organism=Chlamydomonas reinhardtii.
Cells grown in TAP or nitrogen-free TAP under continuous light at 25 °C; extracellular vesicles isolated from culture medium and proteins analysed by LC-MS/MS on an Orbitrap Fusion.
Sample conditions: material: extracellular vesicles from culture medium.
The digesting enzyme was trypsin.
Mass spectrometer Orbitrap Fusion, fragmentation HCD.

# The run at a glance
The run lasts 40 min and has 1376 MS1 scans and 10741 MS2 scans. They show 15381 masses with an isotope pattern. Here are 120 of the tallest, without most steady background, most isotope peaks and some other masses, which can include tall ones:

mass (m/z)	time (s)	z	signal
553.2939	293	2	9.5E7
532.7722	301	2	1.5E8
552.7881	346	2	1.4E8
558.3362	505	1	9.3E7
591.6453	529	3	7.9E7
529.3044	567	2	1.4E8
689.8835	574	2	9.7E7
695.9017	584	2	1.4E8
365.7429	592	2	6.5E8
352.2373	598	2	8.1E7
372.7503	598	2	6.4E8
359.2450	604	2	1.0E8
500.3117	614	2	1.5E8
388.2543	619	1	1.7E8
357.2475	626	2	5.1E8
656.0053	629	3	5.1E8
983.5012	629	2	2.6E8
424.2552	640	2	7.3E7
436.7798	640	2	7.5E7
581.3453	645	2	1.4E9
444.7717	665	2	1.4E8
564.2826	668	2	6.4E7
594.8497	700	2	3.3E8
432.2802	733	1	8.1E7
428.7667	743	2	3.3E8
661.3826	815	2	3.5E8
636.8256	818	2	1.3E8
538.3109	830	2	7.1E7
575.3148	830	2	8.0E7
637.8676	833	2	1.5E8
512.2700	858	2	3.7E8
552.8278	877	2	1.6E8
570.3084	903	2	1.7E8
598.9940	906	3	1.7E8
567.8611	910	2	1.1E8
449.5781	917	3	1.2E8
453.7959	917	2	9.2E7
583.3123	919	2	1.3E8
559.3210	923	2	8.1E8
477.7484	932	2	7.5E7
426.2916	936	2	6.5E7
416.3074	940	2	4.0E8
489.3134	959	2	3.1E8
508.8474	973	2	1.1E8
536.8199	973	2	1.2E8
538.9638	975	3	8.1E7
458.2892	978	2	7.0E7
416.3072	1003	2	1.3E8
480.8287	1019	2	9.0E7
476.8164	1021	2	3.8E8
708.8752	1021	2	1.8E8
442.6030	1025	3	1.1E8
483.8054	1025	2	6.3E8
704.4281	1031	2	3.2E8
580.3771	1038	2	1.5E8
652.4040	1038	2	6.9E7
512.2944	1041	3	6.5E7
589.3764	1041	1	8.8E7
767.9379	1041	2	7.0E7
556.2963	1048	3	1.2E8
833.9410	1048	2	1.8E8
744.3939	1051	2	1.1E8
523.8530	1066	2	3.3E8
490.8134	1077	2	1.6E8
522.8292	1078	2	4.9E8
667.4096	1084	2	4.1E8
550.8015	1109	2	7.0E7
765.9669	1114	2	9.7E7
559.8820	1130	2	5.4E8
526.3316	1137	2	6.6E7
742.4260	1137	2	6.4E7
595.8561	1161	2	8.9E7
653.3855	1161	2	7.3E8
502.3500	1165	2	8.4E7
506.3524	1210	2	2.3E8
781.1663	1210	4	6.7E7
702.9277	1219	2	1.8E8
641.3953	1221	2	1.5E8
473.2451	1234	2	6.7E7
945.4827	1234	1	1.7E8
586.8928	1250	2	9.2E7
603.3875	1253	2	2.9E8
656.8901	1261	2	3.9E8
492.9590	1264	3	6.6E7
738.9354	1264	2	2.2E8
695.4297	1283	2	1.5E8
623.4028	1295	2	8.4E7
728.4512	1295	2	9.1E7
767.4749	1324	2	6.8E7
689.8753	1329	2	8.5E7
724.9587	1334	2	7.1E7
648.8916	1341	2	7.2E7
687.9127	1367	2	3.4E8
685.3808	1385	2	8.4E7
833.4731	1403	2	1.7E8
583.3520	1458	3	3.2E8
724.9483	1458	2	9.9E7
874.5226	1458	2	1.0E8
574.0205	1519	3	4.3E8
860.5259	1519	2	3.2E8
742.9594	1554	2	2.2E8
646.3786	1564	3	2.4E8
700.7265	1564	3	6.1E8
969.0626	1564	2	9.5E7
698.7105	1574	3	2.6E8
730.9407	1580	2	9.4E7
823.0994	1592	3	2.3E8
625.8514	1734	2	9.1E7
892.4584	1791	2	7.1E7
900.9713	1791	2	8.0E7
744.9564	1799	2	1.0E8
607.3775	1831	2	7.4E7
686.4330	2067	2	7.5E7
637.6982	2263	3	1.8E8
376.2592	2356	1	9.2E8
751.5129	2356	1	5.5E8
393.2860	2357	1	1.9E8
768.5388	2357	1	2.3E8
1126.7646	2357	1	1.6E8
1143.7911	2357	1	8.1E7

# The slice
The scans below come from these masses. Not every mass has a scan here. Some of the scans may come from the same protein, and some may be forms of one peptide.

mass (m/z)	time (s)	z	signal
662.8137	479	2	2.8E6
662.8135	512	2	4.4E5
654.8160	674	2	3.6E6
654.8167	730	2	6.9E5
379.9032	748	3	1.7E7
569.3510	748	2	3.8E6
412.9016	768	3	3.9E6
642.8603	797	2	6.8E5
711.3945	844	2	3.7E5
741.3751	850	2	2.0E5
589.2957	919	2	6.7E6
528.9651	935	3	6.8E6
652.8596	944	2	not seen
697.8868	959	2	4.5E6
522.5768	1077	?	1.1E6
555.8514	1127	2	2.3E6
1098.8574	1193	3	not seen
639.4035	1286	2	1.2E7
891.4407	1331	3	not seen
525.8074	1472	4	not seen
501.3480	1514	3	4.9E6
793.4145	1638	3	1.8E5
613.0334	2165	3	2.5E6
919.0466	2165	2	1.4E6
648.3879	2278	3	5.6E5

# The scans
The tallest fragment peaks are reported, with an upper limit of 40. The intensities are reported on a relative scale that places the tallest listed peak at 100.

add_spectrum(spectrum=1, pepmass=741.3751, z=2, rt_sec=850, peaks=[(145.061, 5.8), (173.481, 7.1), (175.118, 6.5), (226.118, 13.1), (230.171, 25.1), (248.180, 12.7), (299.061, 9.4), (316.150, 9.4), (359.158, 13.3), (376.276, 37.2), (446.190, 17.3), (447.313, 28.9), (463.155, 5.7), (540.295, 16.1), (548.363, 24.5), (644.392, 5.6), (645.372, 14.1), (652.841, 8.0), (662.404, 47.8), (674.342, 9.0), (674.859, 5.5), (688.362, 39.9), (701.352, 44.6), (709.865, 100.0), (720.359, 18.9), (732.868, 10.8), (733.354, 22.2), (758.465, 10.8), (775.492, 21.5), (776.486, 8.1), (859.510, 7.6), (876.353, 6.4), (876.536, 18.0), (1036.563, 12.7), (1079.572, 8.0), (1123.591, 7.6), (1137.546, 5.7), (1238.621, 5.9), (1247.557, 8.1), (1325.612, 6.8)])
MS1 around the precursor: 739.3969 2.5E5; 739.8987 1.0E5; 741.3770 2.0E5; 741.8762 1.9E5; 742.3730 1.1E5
Interpreted peaks: none
Peptide: no reliable match

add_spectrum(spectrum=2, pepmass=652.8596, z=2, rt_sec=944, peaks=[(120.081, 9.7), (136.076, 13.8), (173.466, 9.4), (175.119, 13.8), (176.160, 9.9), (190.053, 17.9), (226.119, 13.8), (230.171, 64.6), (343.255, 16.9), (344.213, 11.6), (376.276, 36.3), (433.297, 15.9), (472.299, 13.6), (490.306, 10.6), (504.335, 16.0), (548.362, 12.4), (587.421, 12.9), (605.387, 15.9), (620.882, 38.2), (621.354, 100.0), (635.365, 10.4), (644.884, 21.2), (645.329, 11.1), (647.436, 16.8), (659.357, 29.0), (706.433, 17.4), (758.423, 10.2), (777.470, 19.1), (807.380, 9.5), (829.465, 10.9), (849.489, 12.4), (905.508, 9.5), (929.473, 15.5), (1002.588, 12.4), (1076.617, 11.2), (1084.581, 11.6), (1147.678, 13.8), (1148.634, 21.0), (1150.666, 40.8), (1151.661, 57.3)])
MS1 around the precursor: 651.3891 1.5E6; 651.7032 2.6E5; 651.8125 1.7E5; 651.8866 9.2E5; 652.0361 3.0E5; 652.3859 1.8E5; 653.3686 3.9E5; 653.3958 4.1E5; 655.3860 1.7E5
Interpreted peaks: {"b1": 190.05, "intact tag": 230.17, "y1": 376.28, "y2": 433.30, "y3": 504.34, "y4": 605.39, "y5": 706.43, "y6": 777.47, "y8": 1002.59}
Peptide: (+42.01)-M(+15.99)LPQATTAGK(+229.16) (0.99)
Protein: Uncharacterized protein (CHLRE_06g250350v5, A8HYT4)

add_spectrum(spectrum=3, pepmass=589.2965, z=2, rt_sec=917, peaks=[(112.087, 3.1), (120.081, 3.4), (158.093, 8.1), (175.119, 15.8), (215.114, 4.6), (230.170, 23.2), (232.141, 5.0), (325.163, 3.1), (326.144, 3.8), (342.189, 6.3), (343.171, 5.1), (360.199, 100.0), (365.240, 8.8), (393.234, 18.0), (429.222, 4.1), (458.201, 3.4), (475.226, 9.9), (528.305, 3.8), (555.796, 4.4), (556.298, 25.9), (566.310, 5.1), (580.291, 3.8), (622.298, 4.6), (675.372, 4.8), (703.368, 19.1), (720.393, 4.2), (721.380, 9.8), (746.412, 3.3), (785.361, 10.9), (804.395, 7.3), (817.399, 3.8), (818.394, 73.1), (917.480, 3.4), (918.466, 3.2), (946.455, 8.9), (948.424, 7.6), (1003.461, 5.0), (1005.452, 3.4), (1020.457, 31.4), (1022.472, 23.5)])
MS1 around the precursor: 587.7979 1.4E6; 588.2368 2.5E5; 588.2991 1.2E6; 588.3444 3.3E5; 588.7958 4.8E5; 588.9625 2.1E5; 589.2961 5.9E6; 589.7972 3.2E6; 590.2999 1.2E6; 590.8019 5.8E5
Interpreted peaks: {"imm. R-17": 112.09, "imm. F": 120.08, "y1-17": 158.09, "y1": 175.12, "y2-17": 215.11, "intact tag": 230.17, "y2": 232.14, "y3-18": 342.19, "y3-17": 343.17, "y3": 360.20, "a1": 365.24, "b1": 393.23, "y4-17": 458.20, "y4": 475.23, "a2": 528.31, "b2": 556.30, "prec-18(2+)": 580.29, "y5": 622.30, "a3": 675.37, "b3": 703.37, "y6": 785.36, "b4": 818.39, "b5": 946.46}
Peptide: (+229.16)-YYFN(+0.98)QGR (0.99)
Protein: Pherophorin domain-containing protein (CHLRE_06g299150v5, A0A2K3DQU3)

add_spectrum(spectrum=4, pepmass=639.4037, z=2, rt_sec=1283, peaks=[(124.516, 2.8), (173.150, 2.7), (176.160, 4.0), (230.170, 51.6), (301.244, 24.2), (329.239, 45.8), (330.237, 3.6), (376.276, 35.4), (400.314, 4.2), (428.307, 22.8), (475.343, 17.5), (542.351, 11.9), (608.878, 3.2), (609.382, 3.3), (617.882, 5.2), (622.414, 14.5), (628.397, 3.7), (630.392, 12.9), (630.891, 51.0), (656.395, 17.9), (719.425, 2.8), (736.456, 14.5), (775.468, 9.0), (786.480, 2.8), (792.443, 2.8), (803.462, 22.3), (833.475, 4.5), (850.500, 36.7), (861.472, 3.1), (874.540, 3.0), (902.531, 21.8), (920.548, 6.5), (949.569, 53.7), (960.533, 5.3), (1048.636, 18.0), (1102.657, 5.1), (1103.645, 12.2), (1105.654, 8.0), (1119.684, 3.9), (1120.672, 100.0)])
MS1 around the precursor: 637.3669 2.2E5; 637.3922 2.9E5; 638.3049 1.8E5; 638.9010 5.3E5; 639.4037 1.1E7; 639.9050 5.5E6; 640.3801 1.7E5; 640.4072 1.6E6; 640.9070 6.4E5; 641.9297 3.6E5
Interpreted peaks: {"intact tag": 230.17, "a1": 301.24, "b1": 329.24, "y1": 376.28, "a2": 400.31, "b2": 428.31, "y2": 475.34, "b3": 542.35, "y3": 622.41, "a4": 628.40, "prec-18(2+)": 630.39, "prec-17(2+)": 630.89, "b4": 656.40, "y4-17": 719.43, "y4": 736.46, "a5": 775.47, "b5": 803.46, "y5-17": 833.48, "y5": 850.50, "a6": 874.54, "b6": 902.53, "y6": 949.57}
Peptide: (+229.16)-VVNNFVK(+229.16) (0.99)
Protein: Small ribosomal subunit protein uS3c (rps3, Q08365)

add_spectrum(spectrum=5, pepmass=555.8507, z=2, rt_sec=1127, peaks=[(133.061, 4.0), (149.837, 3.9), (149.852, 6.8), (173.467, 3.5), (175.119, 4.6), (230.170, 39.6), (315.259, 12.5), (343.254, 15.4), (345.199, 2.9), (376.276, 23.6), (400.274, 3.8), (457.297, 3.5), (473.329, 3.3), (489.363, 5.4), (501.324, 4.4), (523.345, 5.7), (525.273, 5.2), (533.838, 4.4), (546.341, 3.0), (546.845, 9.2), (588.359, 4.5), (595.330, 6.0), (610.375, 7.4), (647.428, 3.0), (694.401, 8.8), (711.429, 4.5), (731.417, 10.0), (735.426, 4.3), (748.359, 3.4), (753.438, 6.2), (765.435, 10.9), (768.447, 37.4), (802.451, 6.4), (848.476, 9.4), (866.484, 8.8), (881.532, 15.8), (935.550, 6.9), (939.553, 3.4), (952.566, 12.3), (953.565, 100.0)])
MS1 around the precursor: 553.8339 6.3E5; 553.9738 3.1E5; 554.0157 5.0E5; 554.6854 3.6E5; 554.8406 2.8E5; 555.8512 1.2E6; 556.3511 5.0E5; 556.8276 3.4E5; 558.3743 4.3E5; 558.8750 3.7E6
Interpreted peaks: none
Peptide: no reliable match

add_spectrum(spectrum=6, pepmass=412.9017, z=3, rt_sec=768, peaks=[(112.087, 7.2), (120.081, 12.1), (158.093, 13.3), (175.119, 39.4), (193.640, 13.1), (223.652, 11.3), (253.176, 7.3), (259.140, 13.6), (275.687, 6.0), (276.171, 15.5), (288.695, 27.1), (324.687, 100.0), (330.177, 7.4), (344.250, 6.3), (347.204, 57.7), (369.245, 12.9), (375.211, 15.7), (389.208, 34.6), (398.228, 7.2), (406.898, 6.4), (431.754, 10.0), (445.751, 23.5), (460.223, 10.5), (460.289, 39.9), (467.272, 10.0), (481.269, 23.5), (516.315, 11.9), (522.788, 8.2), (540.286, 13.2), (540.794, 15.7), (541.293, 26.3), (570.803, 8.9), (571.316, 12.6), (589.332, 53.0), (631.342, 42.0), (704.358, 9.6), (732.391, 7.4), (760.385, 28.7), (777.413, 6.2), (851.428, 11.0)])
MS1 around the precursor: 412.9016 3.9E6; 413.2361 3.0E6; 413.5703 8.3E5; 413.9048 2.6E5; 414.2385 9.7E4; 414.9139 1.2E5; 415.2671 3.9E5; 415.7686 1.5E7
Interpreted peaks: {"imm. R-17": 112.09, "imm. F": 120.08, "y1-17": 158.09, "y1": 175.12, "b1(2+)": 193.64, "y2-17": 259.14, "b3(2+)": 324.69, "y3-17": 330.18, "y3": 347.20, "b4(2+)": 389.21, "prec-18(3+)": 406.90, "b5(2+)": 445.75, "y4": 460.29, "b6(2+)": 481.27, "b2-17": 516.32, "b7-18(2+)": 522.79, "y5-18": 571.32, "y5": 589.33, "b3-17": 631.34, "y6": 704.36, "b4-17": 760.39, "b4": 777.41, "y7": 851.43}
Peptide: (+229.16)-RFDELATR (0.99)
Protein: Uncharacterized protein (CHLRE_07g342200v5, A8ITN7)

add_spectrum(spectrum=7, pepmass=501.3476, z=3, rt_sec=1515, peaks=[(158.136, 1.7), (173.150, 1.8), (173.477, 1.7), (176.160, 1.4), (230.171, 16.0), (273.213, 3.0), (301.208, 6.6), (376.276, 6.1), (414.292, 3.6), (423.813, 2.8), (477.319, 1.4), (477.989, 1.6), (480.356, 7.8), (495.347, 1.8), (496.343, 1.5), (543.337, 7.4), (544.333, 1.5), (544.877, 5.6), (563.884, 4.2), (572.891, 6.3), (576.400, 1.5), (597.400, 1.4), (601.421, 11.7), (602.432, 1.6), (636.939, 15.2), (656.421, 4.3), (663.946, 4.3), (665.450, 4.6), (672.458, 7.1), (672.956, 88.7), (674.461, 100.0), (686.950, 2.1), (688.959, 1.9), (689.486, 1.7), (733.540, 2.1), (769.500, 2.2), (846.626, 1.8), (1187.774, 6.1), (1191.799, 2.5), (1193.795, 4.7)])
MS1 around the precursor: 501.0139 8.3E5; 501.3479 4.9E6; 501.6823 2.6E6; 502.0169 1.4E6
Interpreted peaks: {"intact tag": 230.17, "a1": 273.21, "b1": 301.21, "y1": 376.28, "b2": 414.29, "y3(2+)": 423.81, "y4(2+)": 480.36, "prec-18(3+)": 495.35, "b3": 543.34, "y5(2+)": 544.88, "b6(2+)": 563.88, "y6(2+)": 601.42, "b4": 656.42, "y2": 733.54, "b5": 769.50, "y3": 846.63}
Peptide: (+229.16)-ALEILK(+229.16)K(+229.16) (0.98)
Protein: Large ribosomal subunit protein uL4 C-terminal domain-containing protein (CHLRE_09g397697v5, A8J0I0)

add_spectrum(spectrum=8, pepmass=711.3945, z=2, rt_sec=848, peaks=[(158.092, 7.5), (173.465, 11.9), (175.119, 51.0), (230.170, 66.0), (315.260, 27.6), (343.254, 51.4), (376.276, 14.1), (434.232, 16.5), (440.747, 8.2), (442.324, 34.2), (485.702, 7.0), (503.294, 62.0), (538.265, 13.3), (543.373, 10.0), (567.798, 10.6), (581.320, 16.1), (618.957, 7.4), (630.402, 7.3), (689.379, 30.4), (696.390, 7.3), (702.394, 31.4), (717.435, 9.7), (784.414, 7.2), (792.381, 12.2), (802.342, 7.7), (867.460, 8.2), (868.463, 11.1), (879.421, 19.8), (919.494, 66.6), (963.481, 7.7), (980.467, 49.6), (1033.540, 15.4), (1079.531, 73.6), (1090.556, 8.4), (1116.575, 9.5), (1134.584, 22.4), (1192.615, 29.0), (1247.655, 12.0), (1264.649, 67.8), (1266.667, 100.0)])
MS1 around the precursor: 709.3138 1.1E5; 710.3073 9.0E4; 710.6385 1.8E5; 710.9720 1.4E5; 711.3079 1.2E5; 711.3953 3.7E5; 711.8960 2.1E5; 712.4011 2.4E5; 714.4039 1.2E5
Interpreted peaks: {"y1-17": 158.09, "y1": 175.12, "intact tag": 230.17, "a1": 315.26, "b1": 343.25, "b2": 442.32, "y4": 503.29, "b3": 543.37, "b4": 630.40, "prec-18(2+)": 702.39, "b5": 717.44, "y7": 792.38, "y8": 879.42, "b7": 919.49, "y9": 980.47, "b8": 1033.54, "y10": 1079.53, "b9-18": 1116.58, "b9": 1134.58, "b10": 1247.66}
Peptide: (+229.16)-LVTSSSDNTLR (0.99)
Protein: Nephrocystin 3-like N-terminal domain-containing protein (CHLRE_04g222000v5, A0A2K3DUD7)

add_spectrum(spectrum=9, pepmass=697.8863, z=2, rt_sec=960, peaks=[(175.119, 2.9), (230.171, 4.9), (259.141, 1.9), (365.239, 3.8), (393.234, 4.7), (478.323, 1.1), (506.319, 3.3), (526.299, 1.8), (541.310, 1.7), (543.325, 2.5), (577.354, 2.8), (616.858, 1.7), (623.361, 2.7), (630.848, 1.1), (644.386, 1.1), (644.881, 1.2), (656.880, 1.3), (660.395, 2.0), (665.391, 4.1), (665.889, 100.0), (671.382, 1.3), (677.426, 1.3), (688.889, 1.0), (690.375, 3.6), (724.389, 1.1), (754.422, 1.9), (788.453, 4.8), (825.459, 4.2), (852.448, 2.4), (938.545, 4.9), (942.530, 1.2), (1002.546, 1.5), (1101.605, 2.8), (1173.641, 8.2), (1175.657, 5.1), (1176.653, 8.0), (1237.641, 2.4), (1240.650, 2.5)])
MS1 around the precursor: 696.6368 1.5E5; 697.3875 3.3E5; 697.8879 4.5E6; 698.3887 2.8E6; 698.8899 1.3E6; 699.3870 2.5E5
Interpreted peaks: {"y1": 175.12, "intact tag": 230.17, "y2-17": 259.14, "a1": 365.24, "b1": 393.23, "a2": 478.32, "b2": 506.32, "y5-17": 526.30, "y5": 543.33, "b3": 577.35, "b4-64": 660.40, "prec-64(2+)": 665.89, "y6": 671.38, "prec-18(2+)": 688.89, "b4": 724.39, "y7-64": 754.42, "b5-64": 788.45, "y8-64": 825.46, "b5": 852.45, "y9-64": 938.55, "b7-64": 942.53, "y9": 1002.55, "b8-18": 1101.61}
Peptide: (+229.16)-YLAM(+15.99)QPGITR (0.99)
Protein: Ferroxidase-like protein (FOX1, Q8LL91)

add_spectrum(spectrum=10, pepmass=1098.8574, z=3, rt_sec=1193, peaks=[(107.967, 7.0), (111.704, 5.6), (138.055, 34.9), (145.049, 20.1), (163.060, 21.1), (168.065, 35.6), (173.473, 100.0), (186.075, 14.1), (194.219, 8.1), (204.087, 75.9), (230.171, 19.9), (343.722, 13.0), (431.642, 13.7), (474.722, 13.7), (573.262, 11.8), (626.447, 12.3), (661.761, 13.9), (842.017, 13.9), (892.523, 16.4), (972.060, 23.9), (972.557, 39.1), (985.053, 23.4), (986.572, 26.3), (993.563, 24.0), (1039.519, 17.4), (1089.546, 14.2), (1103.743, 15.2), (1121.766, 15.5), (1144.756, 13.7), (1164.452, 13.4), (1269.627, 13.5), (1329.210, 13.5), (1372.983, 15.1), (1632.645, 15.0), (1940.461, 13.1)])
Interpreted peaks: none
Peptide: unidentified

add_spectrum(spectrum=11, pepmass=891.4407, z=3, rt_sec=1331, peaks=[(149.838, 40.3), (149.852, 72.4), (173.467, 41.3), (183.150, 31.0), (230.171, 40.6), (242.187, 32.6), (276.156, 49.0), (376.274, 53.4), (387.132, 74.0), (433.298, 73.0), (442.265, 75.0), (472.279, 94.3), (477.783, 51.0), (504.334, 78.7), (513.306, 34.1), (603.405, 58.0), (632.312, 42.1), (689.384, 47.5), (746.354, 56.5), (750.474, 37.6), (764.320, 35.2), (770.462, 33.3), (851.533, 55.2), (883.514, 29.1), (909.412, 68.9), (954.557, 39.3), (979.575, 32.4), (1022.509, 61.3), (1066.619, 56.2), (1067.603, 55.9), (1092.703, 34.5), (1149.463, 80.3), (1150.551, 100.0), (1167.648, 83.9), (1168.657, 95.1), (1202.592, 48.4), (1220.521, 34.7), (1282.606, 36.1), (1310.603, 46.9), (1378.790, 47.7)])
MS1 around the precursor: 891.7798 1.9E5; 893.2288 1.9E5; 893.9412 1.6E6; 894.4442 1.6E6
Interpreted peaks: {"intact tag": 230.17, "y8": 764.32, "b8": 883.51, "b9": 954.56, "y12": 1149.46, "y13": 1220.52}
Peptide: (+229.16)-LAAAAGQAAAGEVAAAGQAEGDESGGSR (0.60)
Protein: SnoaL-like domain-containing protein (CHLRE_11g478100v5, A8J728), if the peptide is right

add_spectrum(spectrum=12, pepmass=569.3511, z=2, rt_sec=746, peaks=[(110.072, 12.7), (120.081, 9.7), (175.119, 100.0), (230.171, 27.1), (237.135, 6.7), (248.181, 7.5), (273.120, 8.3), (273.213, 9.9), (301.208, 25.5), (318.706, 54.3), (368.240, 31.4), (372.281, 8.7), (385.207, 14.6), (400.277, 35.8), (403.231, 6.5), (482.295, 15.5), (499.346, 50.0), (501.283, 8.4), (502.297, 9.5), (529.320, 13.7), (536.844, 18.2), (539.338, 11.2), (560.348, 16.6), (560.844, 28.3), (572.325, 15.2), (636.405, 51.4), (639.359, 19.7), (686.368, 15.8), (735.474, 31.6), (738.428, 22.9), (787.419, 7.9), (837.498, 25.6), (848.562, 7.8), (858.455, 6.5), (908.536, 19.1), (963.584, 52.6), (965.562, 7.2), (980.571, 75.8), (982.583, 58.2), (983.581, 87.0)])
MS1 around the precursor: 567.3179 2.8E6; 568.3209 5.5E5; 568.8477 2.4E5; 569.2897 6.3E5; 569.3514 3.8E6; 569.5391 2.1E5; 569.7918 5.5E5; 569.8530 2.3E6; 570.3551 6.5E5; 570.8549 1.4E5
Interpreted peaks: {"imm. H": 110.07, "y1": 175.12, "intact tag": 230.17, "internal-VH": 237.14, "y2-17": 273.12, "a1": 273.21, "b1": 301.21, "b4(2+)": 318.71, "b5(2+)": 368.24, "a2": 372.28, "b2": 400.28, "y3": 403.23, "b7(2+)": 482.30, "b3": 499.35, "y4": 502.30, "prec-18(2+)": 560.35, "prec-17(2+)": 560.84, "b4": 636.41, "y5": 639.36, "b5": 735.47, "y6": 738.43, "y7": 837.50, "b6": 848.56, "b7": 963.58}
Peptide: (+229.16)-AVVHVIDR (0.99)
Protein: FAS1 domain-containing protein (CHLRE_12g492650v5, A0A2K3D1W6)

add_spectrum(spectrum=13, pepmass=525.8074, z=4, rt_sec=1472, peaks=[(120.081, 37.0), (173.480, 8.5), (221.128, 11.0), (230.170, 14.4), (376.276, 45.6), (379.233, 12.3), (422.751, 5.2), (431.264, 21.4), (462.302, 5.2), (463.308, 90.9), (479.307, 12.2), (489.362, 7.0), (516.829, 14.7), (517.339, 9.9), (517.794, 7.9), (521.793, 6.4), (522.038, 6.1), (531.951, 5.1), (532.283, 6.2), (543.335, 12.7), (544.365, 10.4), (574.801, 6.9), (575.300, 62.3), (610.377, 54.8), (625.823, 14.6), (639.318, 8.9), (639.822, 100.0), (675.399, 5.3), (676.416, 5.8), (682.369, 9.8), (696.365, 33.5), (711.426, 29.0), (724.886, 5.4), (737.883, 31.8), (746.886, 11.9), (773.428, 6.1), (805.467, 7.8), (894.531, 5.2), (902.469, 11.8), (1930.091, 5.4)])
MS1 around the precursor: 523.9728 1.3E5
Interpreted peaks: {"intact tag": 230.17, "y1": 376.28, "y7(2+)": 479.31, "y8(2+)": 543.34, "y3": 544.37, "b5": 773.43, "b6": 902.47}
Peptide: (+229.16)-LIN(+0.98)SDEIQSAVRPAK(+229.16) (0.85)
Protein: Large ribosomal subunit protein uL4 C-terminal domain-containing protein (CHLRE_09g397697v5, A8J0I0)

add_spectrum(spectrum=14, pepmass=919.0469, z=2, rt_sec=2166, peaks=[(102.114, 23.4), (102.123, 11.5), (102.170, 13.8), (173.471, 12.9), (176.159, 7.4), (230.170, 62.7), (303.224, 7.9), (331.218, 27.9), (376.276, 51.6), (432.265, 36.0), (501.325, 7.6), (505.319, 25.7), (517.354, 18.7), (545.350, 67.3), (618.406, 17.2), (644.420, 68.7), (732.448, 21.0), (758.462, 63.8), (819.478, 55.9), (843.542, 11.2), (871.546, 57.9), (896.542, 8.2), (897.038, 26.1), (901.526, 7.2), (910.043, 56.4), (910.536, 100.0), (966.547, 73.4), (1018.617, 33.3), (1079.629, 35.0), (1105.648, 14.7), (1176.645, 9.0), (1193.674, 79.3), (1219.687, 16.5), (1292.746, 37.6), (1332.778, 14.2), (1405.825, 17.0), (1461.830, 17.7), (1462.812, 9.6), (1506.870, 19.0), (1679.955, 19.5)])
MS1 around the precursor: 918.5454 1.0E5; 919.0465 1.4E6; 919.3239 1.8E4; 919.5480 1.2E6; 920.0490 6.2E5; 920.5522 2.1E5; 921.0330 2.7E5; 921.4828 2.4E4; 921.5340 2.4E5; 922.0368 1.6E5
Interpreted peaks: {"intact tag": 230.17, "a1": 303.22, "b1": 331.22, "y1": 376.28, "b2": 432.27, "y2": 505.32, "a3": 517.35, "b3": 545.35, "y3": 618.41, "b4": 644.42, "y4": 732.45, "b5": 758.46, "y5": 819.48, "b6": 871.55, "prec-18(2+)": 910.04, "prec-17(2+)": 910.54, "y6": 966.55, "b7": 1018.62, "y7": 1079.63, "b8": 1105.65, "y8-17": 1176.65, "y8": 1193.67, "b9": 1219.69, "y9": 1292.75, "b10": 1332.78, "y10": 1405.83, "b11": 1461.83, "y11": 1506.87}
Peptide: (+229.16)-TTLVNLFSNLEK(+229.16) (0.99)
Protein: Small ribosomal subunit protein uS3c (rps3, Q08365)

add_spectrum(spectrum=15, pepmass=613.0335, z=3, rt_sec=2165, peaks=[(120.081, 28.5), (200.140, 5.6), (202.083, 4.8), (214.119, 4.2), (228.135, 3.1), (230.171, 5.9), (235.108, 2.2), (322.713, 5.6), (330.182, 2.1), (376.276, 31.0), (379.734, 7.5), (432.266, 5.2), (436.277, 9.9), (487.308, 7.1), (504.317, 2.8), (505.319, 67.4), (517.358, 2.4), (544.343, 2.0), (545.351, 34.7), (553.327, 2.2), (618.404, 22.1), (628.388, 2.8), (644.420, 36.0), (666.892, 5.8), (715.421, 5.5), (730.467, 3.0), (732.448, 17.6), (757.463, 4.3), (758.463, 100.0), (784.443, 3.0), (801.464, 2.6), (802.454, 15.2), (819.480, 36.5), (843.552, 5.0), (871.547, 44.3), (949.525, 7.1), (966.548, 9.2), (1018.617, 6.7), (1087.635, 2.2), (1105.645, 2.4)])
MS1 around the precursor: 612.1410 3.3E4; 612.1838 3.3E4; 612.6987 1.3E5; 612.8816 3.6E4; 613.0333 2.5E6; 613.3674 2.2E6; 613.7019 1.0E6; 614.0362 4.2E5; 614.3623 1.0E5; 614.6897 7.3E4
The same neutral mass as scan 14, at another charge and at about the same time. Recurring here: that scan's b7, b8, y1, y2, y3, y4, y5 and y6.
Interpreted peaks: {"imm. F": 120.08, "internal-NL-28": 200.14, "internal-SN": 202.08, "internal-VN": 214.12, "internal-NL": 228.14, "intact tag": 230.17, "internal-FS": 235.11, "y1": 376.28, "b2": 432.27, "y2-18": 487.31, "y2": 505.32, "a3": 517.36, "b3": 545.35, "y3": 618.40, "b4": 644.42, "y4-17": 715.42, "a5": 730.47, "y4": 732.45, "b5": 758.46, "y5-18": 801.46, "y5-17": 802.45, "y5": 819.48, "a6": 843.55, "b6": 871.55, "y6-17": 949.53, "y6": 966.55, "b7": 1018.62, "b8-18": 1087.64, "b8": 1105.65}
Peptide: (+229.16)-TTLVNLFSNLEK(+229.16) (0.99)
Protein: Small ribosomal subunit protein uS3c (rps3, Q08365)

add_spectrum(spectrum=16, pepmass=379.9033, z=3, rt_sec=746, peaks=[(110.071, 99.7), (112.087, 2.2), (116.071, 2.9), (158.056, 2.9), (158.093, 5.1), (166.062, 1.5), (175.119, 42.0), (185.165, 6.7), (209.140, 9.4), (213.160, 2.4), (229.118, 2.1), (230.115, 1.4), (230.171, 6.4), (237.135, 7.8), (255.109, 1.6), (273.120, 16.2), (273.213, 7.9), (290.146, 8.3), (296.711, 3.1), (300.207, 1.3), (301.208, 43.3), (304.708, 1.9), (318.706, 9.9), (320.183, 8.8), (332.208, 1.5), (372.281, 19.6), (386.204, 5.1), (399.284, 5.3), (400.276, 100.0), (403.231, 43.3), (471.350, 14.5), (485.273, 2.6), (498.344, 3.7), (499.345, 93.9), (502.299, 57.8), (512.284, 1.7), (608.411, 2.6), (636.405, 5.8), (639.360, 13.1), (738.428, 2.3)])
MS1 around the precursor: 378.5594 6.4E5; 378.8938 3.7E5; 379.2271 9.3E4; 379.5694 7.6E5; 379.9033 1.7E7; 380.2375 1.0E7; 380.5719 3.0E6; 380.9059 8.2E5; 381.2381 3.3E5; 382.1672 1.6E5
The same neutral mass as scan 12, in a different charge state and at about the same time. Recurring here: scan 12's b3, b4, b4(2+), y1, y3, y4, y5 and y6.
Interpreted peaks: {"imm. H": 110.07, "imm. R-17": 112.09, "y1-17": 158.09, "y1": 175.12, "internal-VI-28": 185.17, "internal-VH-28": 209.14, "internal-VI": 213.16, "internal-ID": 229.12, "intact tag": 230.17, "internal-VH": 237.14, "y2-17": 273.12, "a1": 273.21, "y2": 290.15, "b1": 301.21, "b4(2+)": 318.71, "y5(2+)": 320.18, "a2": 372.28, "y3-17": 386.20, "b2": 400.28, "y3": 403.23, "a3": 471.35, "y4-17": 485.27, "b3": 499.35, "y4": 502.30, "a4": 608.41, "b4": 636.41, "y5": 639.36, "y6": 738.43}
Peptide: (+229.16)-AVVHVIDR (0.99)
Protein: FAS1 domain-containing protein (CHLRE_12g492650v5, A0A2K3D1W6)

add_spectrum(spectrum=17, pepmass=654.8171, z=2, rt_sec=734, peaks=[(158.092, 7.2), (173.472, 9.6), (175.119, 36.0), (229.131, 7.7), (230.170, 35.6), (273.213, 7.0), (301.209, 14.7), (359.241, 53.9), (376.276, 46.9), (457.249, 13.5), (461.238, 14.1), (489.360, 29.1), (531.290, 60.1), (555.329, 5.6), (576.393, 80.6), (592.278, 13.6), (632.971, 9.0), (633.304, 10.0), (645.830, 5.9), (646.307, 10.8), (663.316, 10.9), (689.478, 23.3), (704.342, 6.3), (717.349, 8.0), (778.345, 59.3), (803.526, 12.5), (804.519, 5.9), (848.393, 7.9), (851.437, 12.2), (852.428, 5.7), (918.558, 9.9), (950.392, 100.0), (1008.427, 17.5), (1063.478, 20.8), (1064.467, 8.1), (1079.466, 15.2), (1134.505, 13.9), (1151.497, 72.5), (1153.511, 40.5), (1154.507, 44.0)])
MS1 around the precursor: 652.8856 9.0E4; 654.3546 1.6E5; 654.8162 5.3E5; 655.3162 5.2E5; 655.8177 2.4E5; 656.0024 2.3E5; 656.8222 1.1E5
Interpreted peaks: {"y1-17": 158.09, "y1": 175.12, "y2-17": 229.13, "intact tag": 230.17, "a1": 273.21, "b1": 301.21, "y3": 359.24, "b2": 461.24, "y5": 531.29, "b3": 592.28, "b4": 663.32, "y7": 717.35, "b5": 778.35, "y8": 848.39, "b7": 950.39, "y9": 1008.43, "b8": 1063.48, "b9": 1134.51}
Peptide: (+229.16)-AC(+57.02)MAN(+0.98)GDLAR (0.99)
Protein: Large ribosomal subunit protein uL4 C-terminal domain-containing protein (CHLRE_09g397697v5, A8J0I0)

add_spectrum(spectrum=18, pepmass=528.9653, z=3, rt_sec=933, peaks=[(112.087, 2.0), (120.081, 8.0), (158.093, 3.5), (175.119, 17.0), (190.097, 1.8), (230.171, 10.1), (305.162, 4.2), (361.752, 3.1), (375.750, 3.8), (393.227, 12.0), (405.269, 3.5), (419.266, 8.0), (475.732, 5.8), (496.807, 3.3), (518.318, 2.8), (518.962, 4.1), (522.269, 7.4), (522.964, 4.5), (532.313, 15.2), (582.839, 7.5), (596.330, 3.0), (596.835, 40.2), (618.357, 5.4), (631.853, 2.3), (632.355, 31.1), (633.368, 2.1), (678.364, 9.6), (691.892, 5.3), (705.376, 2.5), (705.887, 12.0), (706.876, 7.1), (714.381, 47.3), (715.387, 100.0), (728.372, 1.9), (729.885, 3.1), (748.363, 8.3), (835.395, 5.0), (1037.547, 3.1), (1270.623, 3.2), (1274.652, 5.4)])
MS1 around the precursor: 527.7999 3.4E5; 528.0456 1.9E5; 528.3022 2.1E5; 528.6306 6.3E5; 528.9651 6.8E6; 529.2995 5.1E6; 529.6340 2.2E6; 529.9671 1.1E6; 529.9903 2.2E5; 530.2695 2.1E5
Interpreted peaks: {"imm. R-17": 112.09, "imm. F": 120.08, "y1-17": 158.09, "y1": 175.12, "intact tag": 230.17, "y2-17": 305.16, "b2(2+)": 375.75, "b3(2+)": 419.27, "y4": 522.27, "prec-18(3+)": 522.96, "b5(2+)": 532.31, "b6(2+)": 596.84, "b7(2+)": 632.36, "b8(2+)": 705.89, "y6": 748.36, "y7": 835.40}
Peptide: (+229.16)-YK(+229.16)SPEEAFR (0.99)
Protein: Uncharacterized protein (CHLRE_07g342200v5, A8ITN7)

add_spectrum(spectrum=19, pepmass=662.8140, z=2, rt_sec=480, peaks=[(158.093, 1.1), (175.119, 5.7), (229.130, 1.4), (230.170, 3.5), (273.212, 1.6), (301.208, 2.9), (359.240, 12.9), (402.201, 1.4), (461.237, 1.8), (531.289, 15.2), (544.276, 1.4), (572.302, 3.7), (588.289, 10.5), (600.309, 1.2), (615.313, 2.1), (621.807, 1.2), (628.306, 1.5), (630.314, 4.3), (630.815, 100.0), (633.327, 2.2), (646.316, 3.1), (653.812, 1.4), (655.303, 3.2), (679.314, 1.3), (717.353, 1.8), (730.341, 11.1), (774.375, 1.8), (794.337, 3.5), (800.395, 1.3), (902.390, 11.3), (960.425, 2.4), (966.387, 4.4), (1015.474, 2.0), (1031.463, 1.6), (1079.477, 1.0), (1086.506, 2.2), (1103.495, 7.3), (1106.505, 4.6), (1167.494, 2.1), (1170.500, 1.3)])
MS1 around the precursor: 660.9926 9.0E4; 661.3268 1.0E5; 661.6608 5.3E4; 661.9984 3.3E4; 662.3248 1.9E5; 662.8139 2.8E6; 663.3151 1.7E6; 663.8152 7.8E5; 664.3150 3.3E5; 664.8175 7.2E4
Against scan 17, this peptide measures about 15.99 Da heavier. The peaks in common include scan 17's b1, b2, y1, y3, y5 and y7. Moved by the same mass: scan 17's b4 to 679.31, b5 to 794.34, b7 to 966.39, b8 to 1079.48.
Interpreted peaks: {"y1-17": 158.09, "y1": 175.12, "y2-17": 229.13, "intact tag": 230.17, "a1": 273.21, "b1": 301.21, "y3": 359.24, "b2": 461.24, "y5": 531.29, "b3-64": 544.28, "b4-64": 615.31, "y6-18": 628.31, "prec-64(2+)": 630.82, "y6": 646.32, "prec-18(2+)": 653.81, "b4": 679.31, "y7": 717.35, "b5-64": 730.34, "b5": 794.34, "y8-64": 800.40, "b7-64": 902.39, "y9-64": 960.43, "b7": 966.39, "b8-64": 1015.47, "b8": 1079.48, "b9-64": 1086.51}
Peptide: (+229.16)-AC(+57.02)M(+15.99)AN(+0.98)GDLAR (0.99)
Protein: Large ribosomal subunit protein uL4 C-terminal domain-containing protein (CHLRE_09g397697v5, A8J0I0)

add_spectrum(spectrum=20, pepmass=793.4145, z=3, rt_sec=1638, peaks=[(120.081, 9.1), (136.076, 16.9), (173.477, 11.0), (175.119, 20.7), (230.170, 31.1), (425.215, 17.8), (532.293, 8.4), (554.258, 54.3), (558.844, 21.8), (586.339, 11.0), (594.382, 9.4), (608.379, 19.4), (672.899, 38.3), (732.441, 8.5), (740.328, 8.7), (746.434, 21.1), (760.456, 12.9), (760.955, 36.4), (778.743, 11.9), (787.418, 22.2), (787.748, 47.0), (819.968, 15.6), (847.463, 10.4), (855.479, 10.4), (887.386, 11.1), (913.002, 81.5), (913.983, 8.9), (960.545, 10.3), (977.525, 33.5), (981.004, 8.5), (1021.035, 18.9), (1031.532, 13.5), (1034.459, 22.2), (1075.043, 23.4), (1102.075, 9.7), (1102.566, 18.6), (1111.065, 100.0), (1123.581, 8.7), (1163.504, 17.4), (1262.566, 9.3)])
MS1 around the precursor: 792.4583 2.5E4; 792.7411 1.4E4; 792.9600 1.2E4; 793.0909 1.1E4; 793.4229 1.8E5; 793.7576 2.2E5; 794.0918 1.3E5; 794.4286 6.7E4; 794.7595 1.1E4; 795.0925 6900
Interpreted peaks: {"imm. F": 120.08, "imm. Y": 136.08, "y1": 175.12, "intact tag": 230.17, "y3": 425.22, "b3": 532.29, "y4": 554.26, "b6(2+)": 558.84, "b7(2+)": 608.38, "b8(2+)": 672.90, "y6": 740.33, "b9(2+)": 746.43, "prec-18(3+)": 787.42, "prec-17(3+)": 787.75, "b10(2+)": 819.97, "b11(2+)": 855.48, "y7": 887.39, "b12(2+)": 913.00, "b13(2+)": 977.53, "y14(2+)": 981.00, "b14(2+)": 1021.04, "y15(2+)": 1031.53, "y8": 1034.46, "b15(2+)": 1102.57, "y9": 1163.50, "y10": 1262.57}
Peptide: (+229.16)-STNLNK(+229.16)VEFFADESYR (0.90)
Protein: Pherophorin domain-containing protein (CHLRE_06g299150v5, A0A2K3DQU3)

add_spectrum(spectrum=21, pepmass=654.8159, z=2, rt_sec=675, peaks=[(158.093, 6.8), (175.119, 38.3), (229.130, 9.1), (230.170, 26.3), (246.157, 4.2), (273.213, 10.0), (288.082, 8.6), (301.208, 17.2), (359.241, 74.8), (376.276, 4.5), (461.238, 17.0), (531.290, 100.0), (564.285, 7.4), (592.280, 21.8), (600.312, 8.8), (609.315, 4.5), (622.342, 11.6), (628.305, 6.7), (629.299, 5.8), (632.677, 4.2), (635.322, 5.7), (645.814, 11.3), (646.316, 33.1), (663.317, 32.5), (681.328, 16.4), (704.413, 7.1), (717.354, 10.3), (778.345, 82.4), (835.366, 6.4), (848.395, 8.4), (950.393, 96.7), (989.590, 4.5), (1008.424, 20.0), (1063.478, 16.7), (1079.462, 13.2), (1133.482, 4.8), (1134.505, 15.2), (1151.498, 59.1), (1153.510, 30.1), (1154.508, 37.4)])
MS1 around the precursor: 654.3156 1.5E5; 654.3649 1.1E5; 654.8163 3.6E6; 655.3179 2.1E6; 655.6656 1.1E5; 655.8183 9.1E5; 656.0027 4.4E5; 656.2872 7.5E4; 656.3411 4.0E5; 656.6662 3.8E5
The same precursor as scan 17. The peaks in common include that scan's b8, b9, y1, y3, y5, y7, y8 and y9.
Interpreted peaks: {"y1-17": 158.09, "y1": 175.12, "y2-17": 229.13, "intact tag": 230.17, "y2": 246.16, "a1": 273.21, "internal-N(+0.98)GD": 288.08, "b1": 301.21, "y3": 359.24, "b2": 461.24, "y5": 531.29, "a3": 564.29, "b3": 592.28, "y6-18": 628.31, "a4": 635.32, "prec-18(2+)": 645.81, "y6": 646.32, "b4": 663.32, "y7": 717.35, "b5": 778.35, "b6": 835.37, "y8": 848.40, "b7": 950.39, "y9": 1008.42, "b8": 1063.48, "b9": 1134.51}
Peptide: (+229.16)-AC(+57.02)MAN(+0.98)GDLAR (0.99)
Protein: Large ribosomal subunit protein uL4 C-terminal domain-containing protein (CHLRE_09g397697v5, A8J0I0)

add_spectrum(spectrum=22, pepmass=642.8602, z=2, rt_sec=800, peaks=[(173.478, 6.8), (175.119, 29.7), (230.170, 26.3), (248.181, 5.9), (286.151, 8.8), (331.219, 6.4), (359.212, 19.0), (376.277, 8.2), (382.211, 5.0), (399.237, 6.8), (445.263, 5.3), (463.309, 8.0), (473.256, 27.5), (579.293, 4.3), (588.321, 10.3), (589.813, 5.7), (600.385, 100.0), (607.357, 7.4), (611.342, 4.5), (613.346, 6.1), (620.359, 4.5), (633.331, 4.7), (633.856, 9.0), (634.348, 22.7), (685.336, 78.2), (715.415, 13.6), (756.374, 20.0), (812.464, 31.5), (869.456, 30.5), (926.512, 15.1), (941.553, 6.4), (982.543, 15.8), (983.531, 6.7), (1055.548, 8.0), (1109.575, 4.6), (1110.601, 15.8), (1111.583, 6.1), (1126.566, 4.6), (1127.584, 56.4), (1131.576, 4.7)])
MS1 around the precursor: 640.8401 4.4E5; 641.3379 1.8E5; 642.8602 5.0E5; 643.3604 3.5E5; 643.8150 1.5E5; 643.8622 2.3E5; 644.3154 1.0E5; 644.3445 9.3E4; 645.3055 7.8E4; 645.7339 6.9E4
Interpreted peaks: {"y1": 175.12, "intact tag": 230.17, "y2-17": 286.15, "a1": 331.22, "b1": 359.21, "y3-17": 399.24, "a2": 445.26, "b2": 473.26, "y5": 600.39, "prec-18(2+)": 633.86, "prec-17(2+)": 634.35, "b4": 685.34, "y6": 715.42, "b5": 756.37, "y7": 812.46, "b6": 869.46, "y8": 926.51, "b7": 982.54, "b8": 1110.60}
Peptide: (+229.16)-ENPN(+0.98)ALLQR (0.99)
Protein: Small ribosomal subunit protein uS3c (rps3, Q08365)

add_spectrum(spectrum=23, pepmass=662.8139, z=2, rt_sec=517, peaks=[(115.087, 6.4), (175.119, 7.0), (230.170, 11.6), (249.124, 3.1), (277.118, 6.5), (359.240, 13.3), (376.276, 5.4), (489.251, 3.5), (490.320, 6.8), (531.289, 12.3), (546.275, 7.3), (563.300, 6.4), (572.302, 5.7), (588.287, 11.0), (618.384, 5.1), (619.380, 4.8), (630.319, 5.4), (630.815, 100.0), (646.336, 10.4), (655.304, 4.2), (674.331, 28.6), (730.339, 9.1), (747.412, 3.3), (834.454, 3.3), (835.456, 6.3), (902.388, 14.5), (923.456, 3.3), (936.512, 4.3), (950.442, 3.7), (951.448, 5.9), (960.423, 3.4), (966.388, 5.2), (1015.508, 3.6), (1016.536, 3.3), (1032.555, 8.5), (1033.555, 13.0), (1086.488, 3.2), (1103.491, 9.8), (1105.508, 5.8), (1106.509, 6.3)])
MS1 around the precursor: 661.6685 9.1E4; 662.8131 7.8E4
Interpreted peaks: {"y1": 175.12, "intact tag": 230.17, "y3": 359.24, "y5": 531.29, "prec-64(2+)": 630.82, "b5-64": 730.34, "b7-64": 902.39, "y9-64": 960.42, "b7": 966.39}
Peptide: (+229.16)-AC(+57.02)M(+15.99)AN(+0.98)GDLAR (0.45)
Protein: Large ribosomal subunit protein uL4 C-terminal domain-containing protein (CHLRE_09g397697v5, A8J0I0), if the peptide is right

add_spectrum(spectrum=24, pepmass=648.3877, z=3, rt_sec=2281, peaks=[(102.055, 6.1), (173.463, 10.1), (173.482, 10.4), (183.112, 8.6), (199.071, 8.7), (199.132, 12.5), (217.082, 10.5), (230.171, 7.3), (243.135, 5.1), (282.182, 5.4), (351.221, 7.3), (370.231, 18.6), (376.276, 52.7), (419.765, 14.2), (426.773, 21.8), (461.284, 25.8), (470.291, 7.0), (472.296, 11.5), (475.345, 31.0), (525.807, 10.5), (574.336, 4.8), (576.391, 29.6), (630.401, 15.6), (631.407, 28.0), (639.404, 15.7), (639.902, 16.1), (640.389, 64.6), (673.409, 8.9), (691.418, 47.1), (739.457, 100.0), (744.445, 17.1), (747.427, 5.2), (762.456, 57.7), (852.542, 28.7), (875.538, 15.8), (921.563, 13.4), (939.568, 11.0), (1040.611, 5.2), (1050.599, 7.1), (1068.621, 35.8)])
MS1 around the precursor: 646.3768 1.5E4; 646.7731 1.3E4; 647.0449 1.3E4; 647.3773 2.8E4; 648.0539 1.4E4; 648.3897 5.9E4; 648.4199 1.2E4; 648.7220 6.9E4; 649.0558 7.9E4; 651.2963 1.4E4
Interpreted peaks: {"imm. E": 102.06, "internal-SE-18": 199.07, "internal-SE": 217.08, "intact tag": 230.17, "internal-EI": 243.14, "internal-LPA": 282.18, "y1": 376.28, "b2": 472.30, "y2": 475.35, "y3": 576.39, "b4": 640.39, "y4-18": 673.41, "y4": 691.42, "b5": 739.46, "y5-18": 744.45, "y5": 762.46, "b6": 852.54, "y6": 875.54, "b7-18": 921.56, "b7": 939.57, "b8-18": 1050.60, "b8": 1068.62}
Peptide: (+229.16)-ELPAVLSEIADTVK(+229.16) (0.99)
Protein: Disease resistance R13L4/SHOC-2-like LRR domain-containing protein (CHLRE_12g503600v5, A0A2K3D326)

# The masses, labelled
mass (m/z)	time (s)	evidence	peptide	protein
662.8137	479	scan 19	(+229.16)-AC(+57.02)M(+15.99)AN(+0.98)GDLAR	Large ribosomal subunit protein uL4 C-terminal domain-containing protein (A8J0I0)
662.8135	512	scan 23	(+229.16)-AC(+57.02)M(+15.99)AN(+0.98)GDLAR (only a guess)	Large ribosomal subunit protein uL4 C-terminal domain-containing protein (A8J0I0), if the peptide is right
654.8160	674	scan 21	(+229.16)-AC(+57.02)MAN(+0.98)GDLAR	Large ribosomal subunit protein uL4 C-terminal domain-containing protein (A8J0I0)
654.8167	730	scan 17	(+229.16)-AC(+57.02)MAN(+0.98)GDLAR	Large ribosomal subunit protein uL4 C-terminal domain-containing protein (A8J0I0)
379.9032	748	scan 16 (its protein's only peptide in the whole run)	(+229.16)-AVVHVIDR	FAS1 domain-containing protein (A0A2K3D1W6) (rests on one peptide)
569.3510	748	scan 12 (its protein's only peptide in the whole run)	(+229.16)-AVVHVIDR	FAS1 domain-containing protein (A0A2K3D1W6) (rests on one peptide)
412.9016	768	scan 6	(+229.16)-RFDELATR	Uncharacterized protein (A8ITN7)
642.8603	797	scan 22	(+229.16)-ENPN(+0.98)ALLQR	rps3
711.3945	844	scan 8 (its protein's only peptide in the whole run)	(+229.16)-LVTSSSDNTLR	Nephrocystin 3-like N-terminal domain-containing protein (A0A2K3DUD7) (rests on one peptide)
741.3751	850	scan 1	unknown	-
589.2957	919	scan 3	(+229.16)-YYFN(+0.98)QGR	Pherophorin domain-containing protein (A0A2K3DQU3)
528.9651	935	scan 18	(+229.16)-YK(+229.16)SPEEAFR	Uncharacterized protein (A8ITN7)
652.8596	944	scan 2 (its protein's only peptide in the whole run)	(+42.01)-M(+15.99)LPQATTAGK(+229.16)	Uncharacterized protein (A8HYT4) (rests on one peptide)
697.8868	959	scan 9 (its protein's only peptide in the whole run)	(+229.16)-YLAM(+15.99)QPGITR	FOX1 (rests on one peptide)
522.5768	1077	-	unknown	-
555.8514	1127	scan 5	unknown	-
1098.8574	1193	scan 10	unknown	-
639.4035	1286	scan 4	(+229.16)-VVNNFVK(+229.16)	rps3
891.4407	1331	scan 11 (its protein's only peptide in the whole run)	(+229.16)-LAAAAGQAAAGEVAAAGQAEGDESGGSR (uncertain)	SnoaL-like domain-containing protein (A8J728), if the peptide is right (rests on one peptide)
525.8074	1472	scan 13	(+229.16)-LIN(+0.98)SDEIQSAVRPAK(+229.16)	Large ribosomal subunit protein uL4 C-terminal domain-containing protein (A8J0I0)
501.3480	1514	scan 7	(+229.16)-ALEILK(+229.16)K(+229.16)	Large ribosomal subunit protein uL4 C-terminal domain-containing protein (A8J0I0)
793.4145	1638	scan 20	(+229.16)-STNLNK(+229.16)VEFFADESYR	Pherophorin domain-containing protein (A0A2K3DQU3)
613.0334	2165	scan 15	(+229.16)-TTLVNLFSNLEK(+229.16)	rps3
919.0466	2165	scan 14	(+229.16)-TTLVNLFSNLEK(+229.16)	rps3
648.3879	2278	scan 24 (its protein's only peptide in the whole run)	(+229.16)-ELPAVLSEIADTVK(+229.16)	Disease resistance R13L4/SHOC-2-like LRR domain-containing protein (A0A2K3D326) (rests on one peptide)

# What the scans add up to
- Scans 3 and 20: 2 peptides of Pherophorin domain-containing protein (CHLRE_06g299150v5, A0A2K3DQU3). These scans cover residues 294-300 and 467-482 of its 572 residues.
- Scans 4, 14, 15 and 22: 3 peptides of Small ribosomal subunit protein uS3c (rps3, Q08365). These scans cover residues 43-54, 459-465 and 536-544 of its 712 residues.
- Scans 6 and 18: 2 peptides of Uncharacterized protein (CHLRE_07g342200v5, A8ITN7). These scans cover residues 360-376 of its 647 residues.
- Scans 7, 13, 17, 19 and 21: 3 peptides of Large ribosomal subunit protein uL4 C-terminal domain-containing protein (CHLRE_09g397697v5, A8J0I0). These scans cover residues 167-173 and 282-306 of its 410 residues. Scan 23 may belong here too.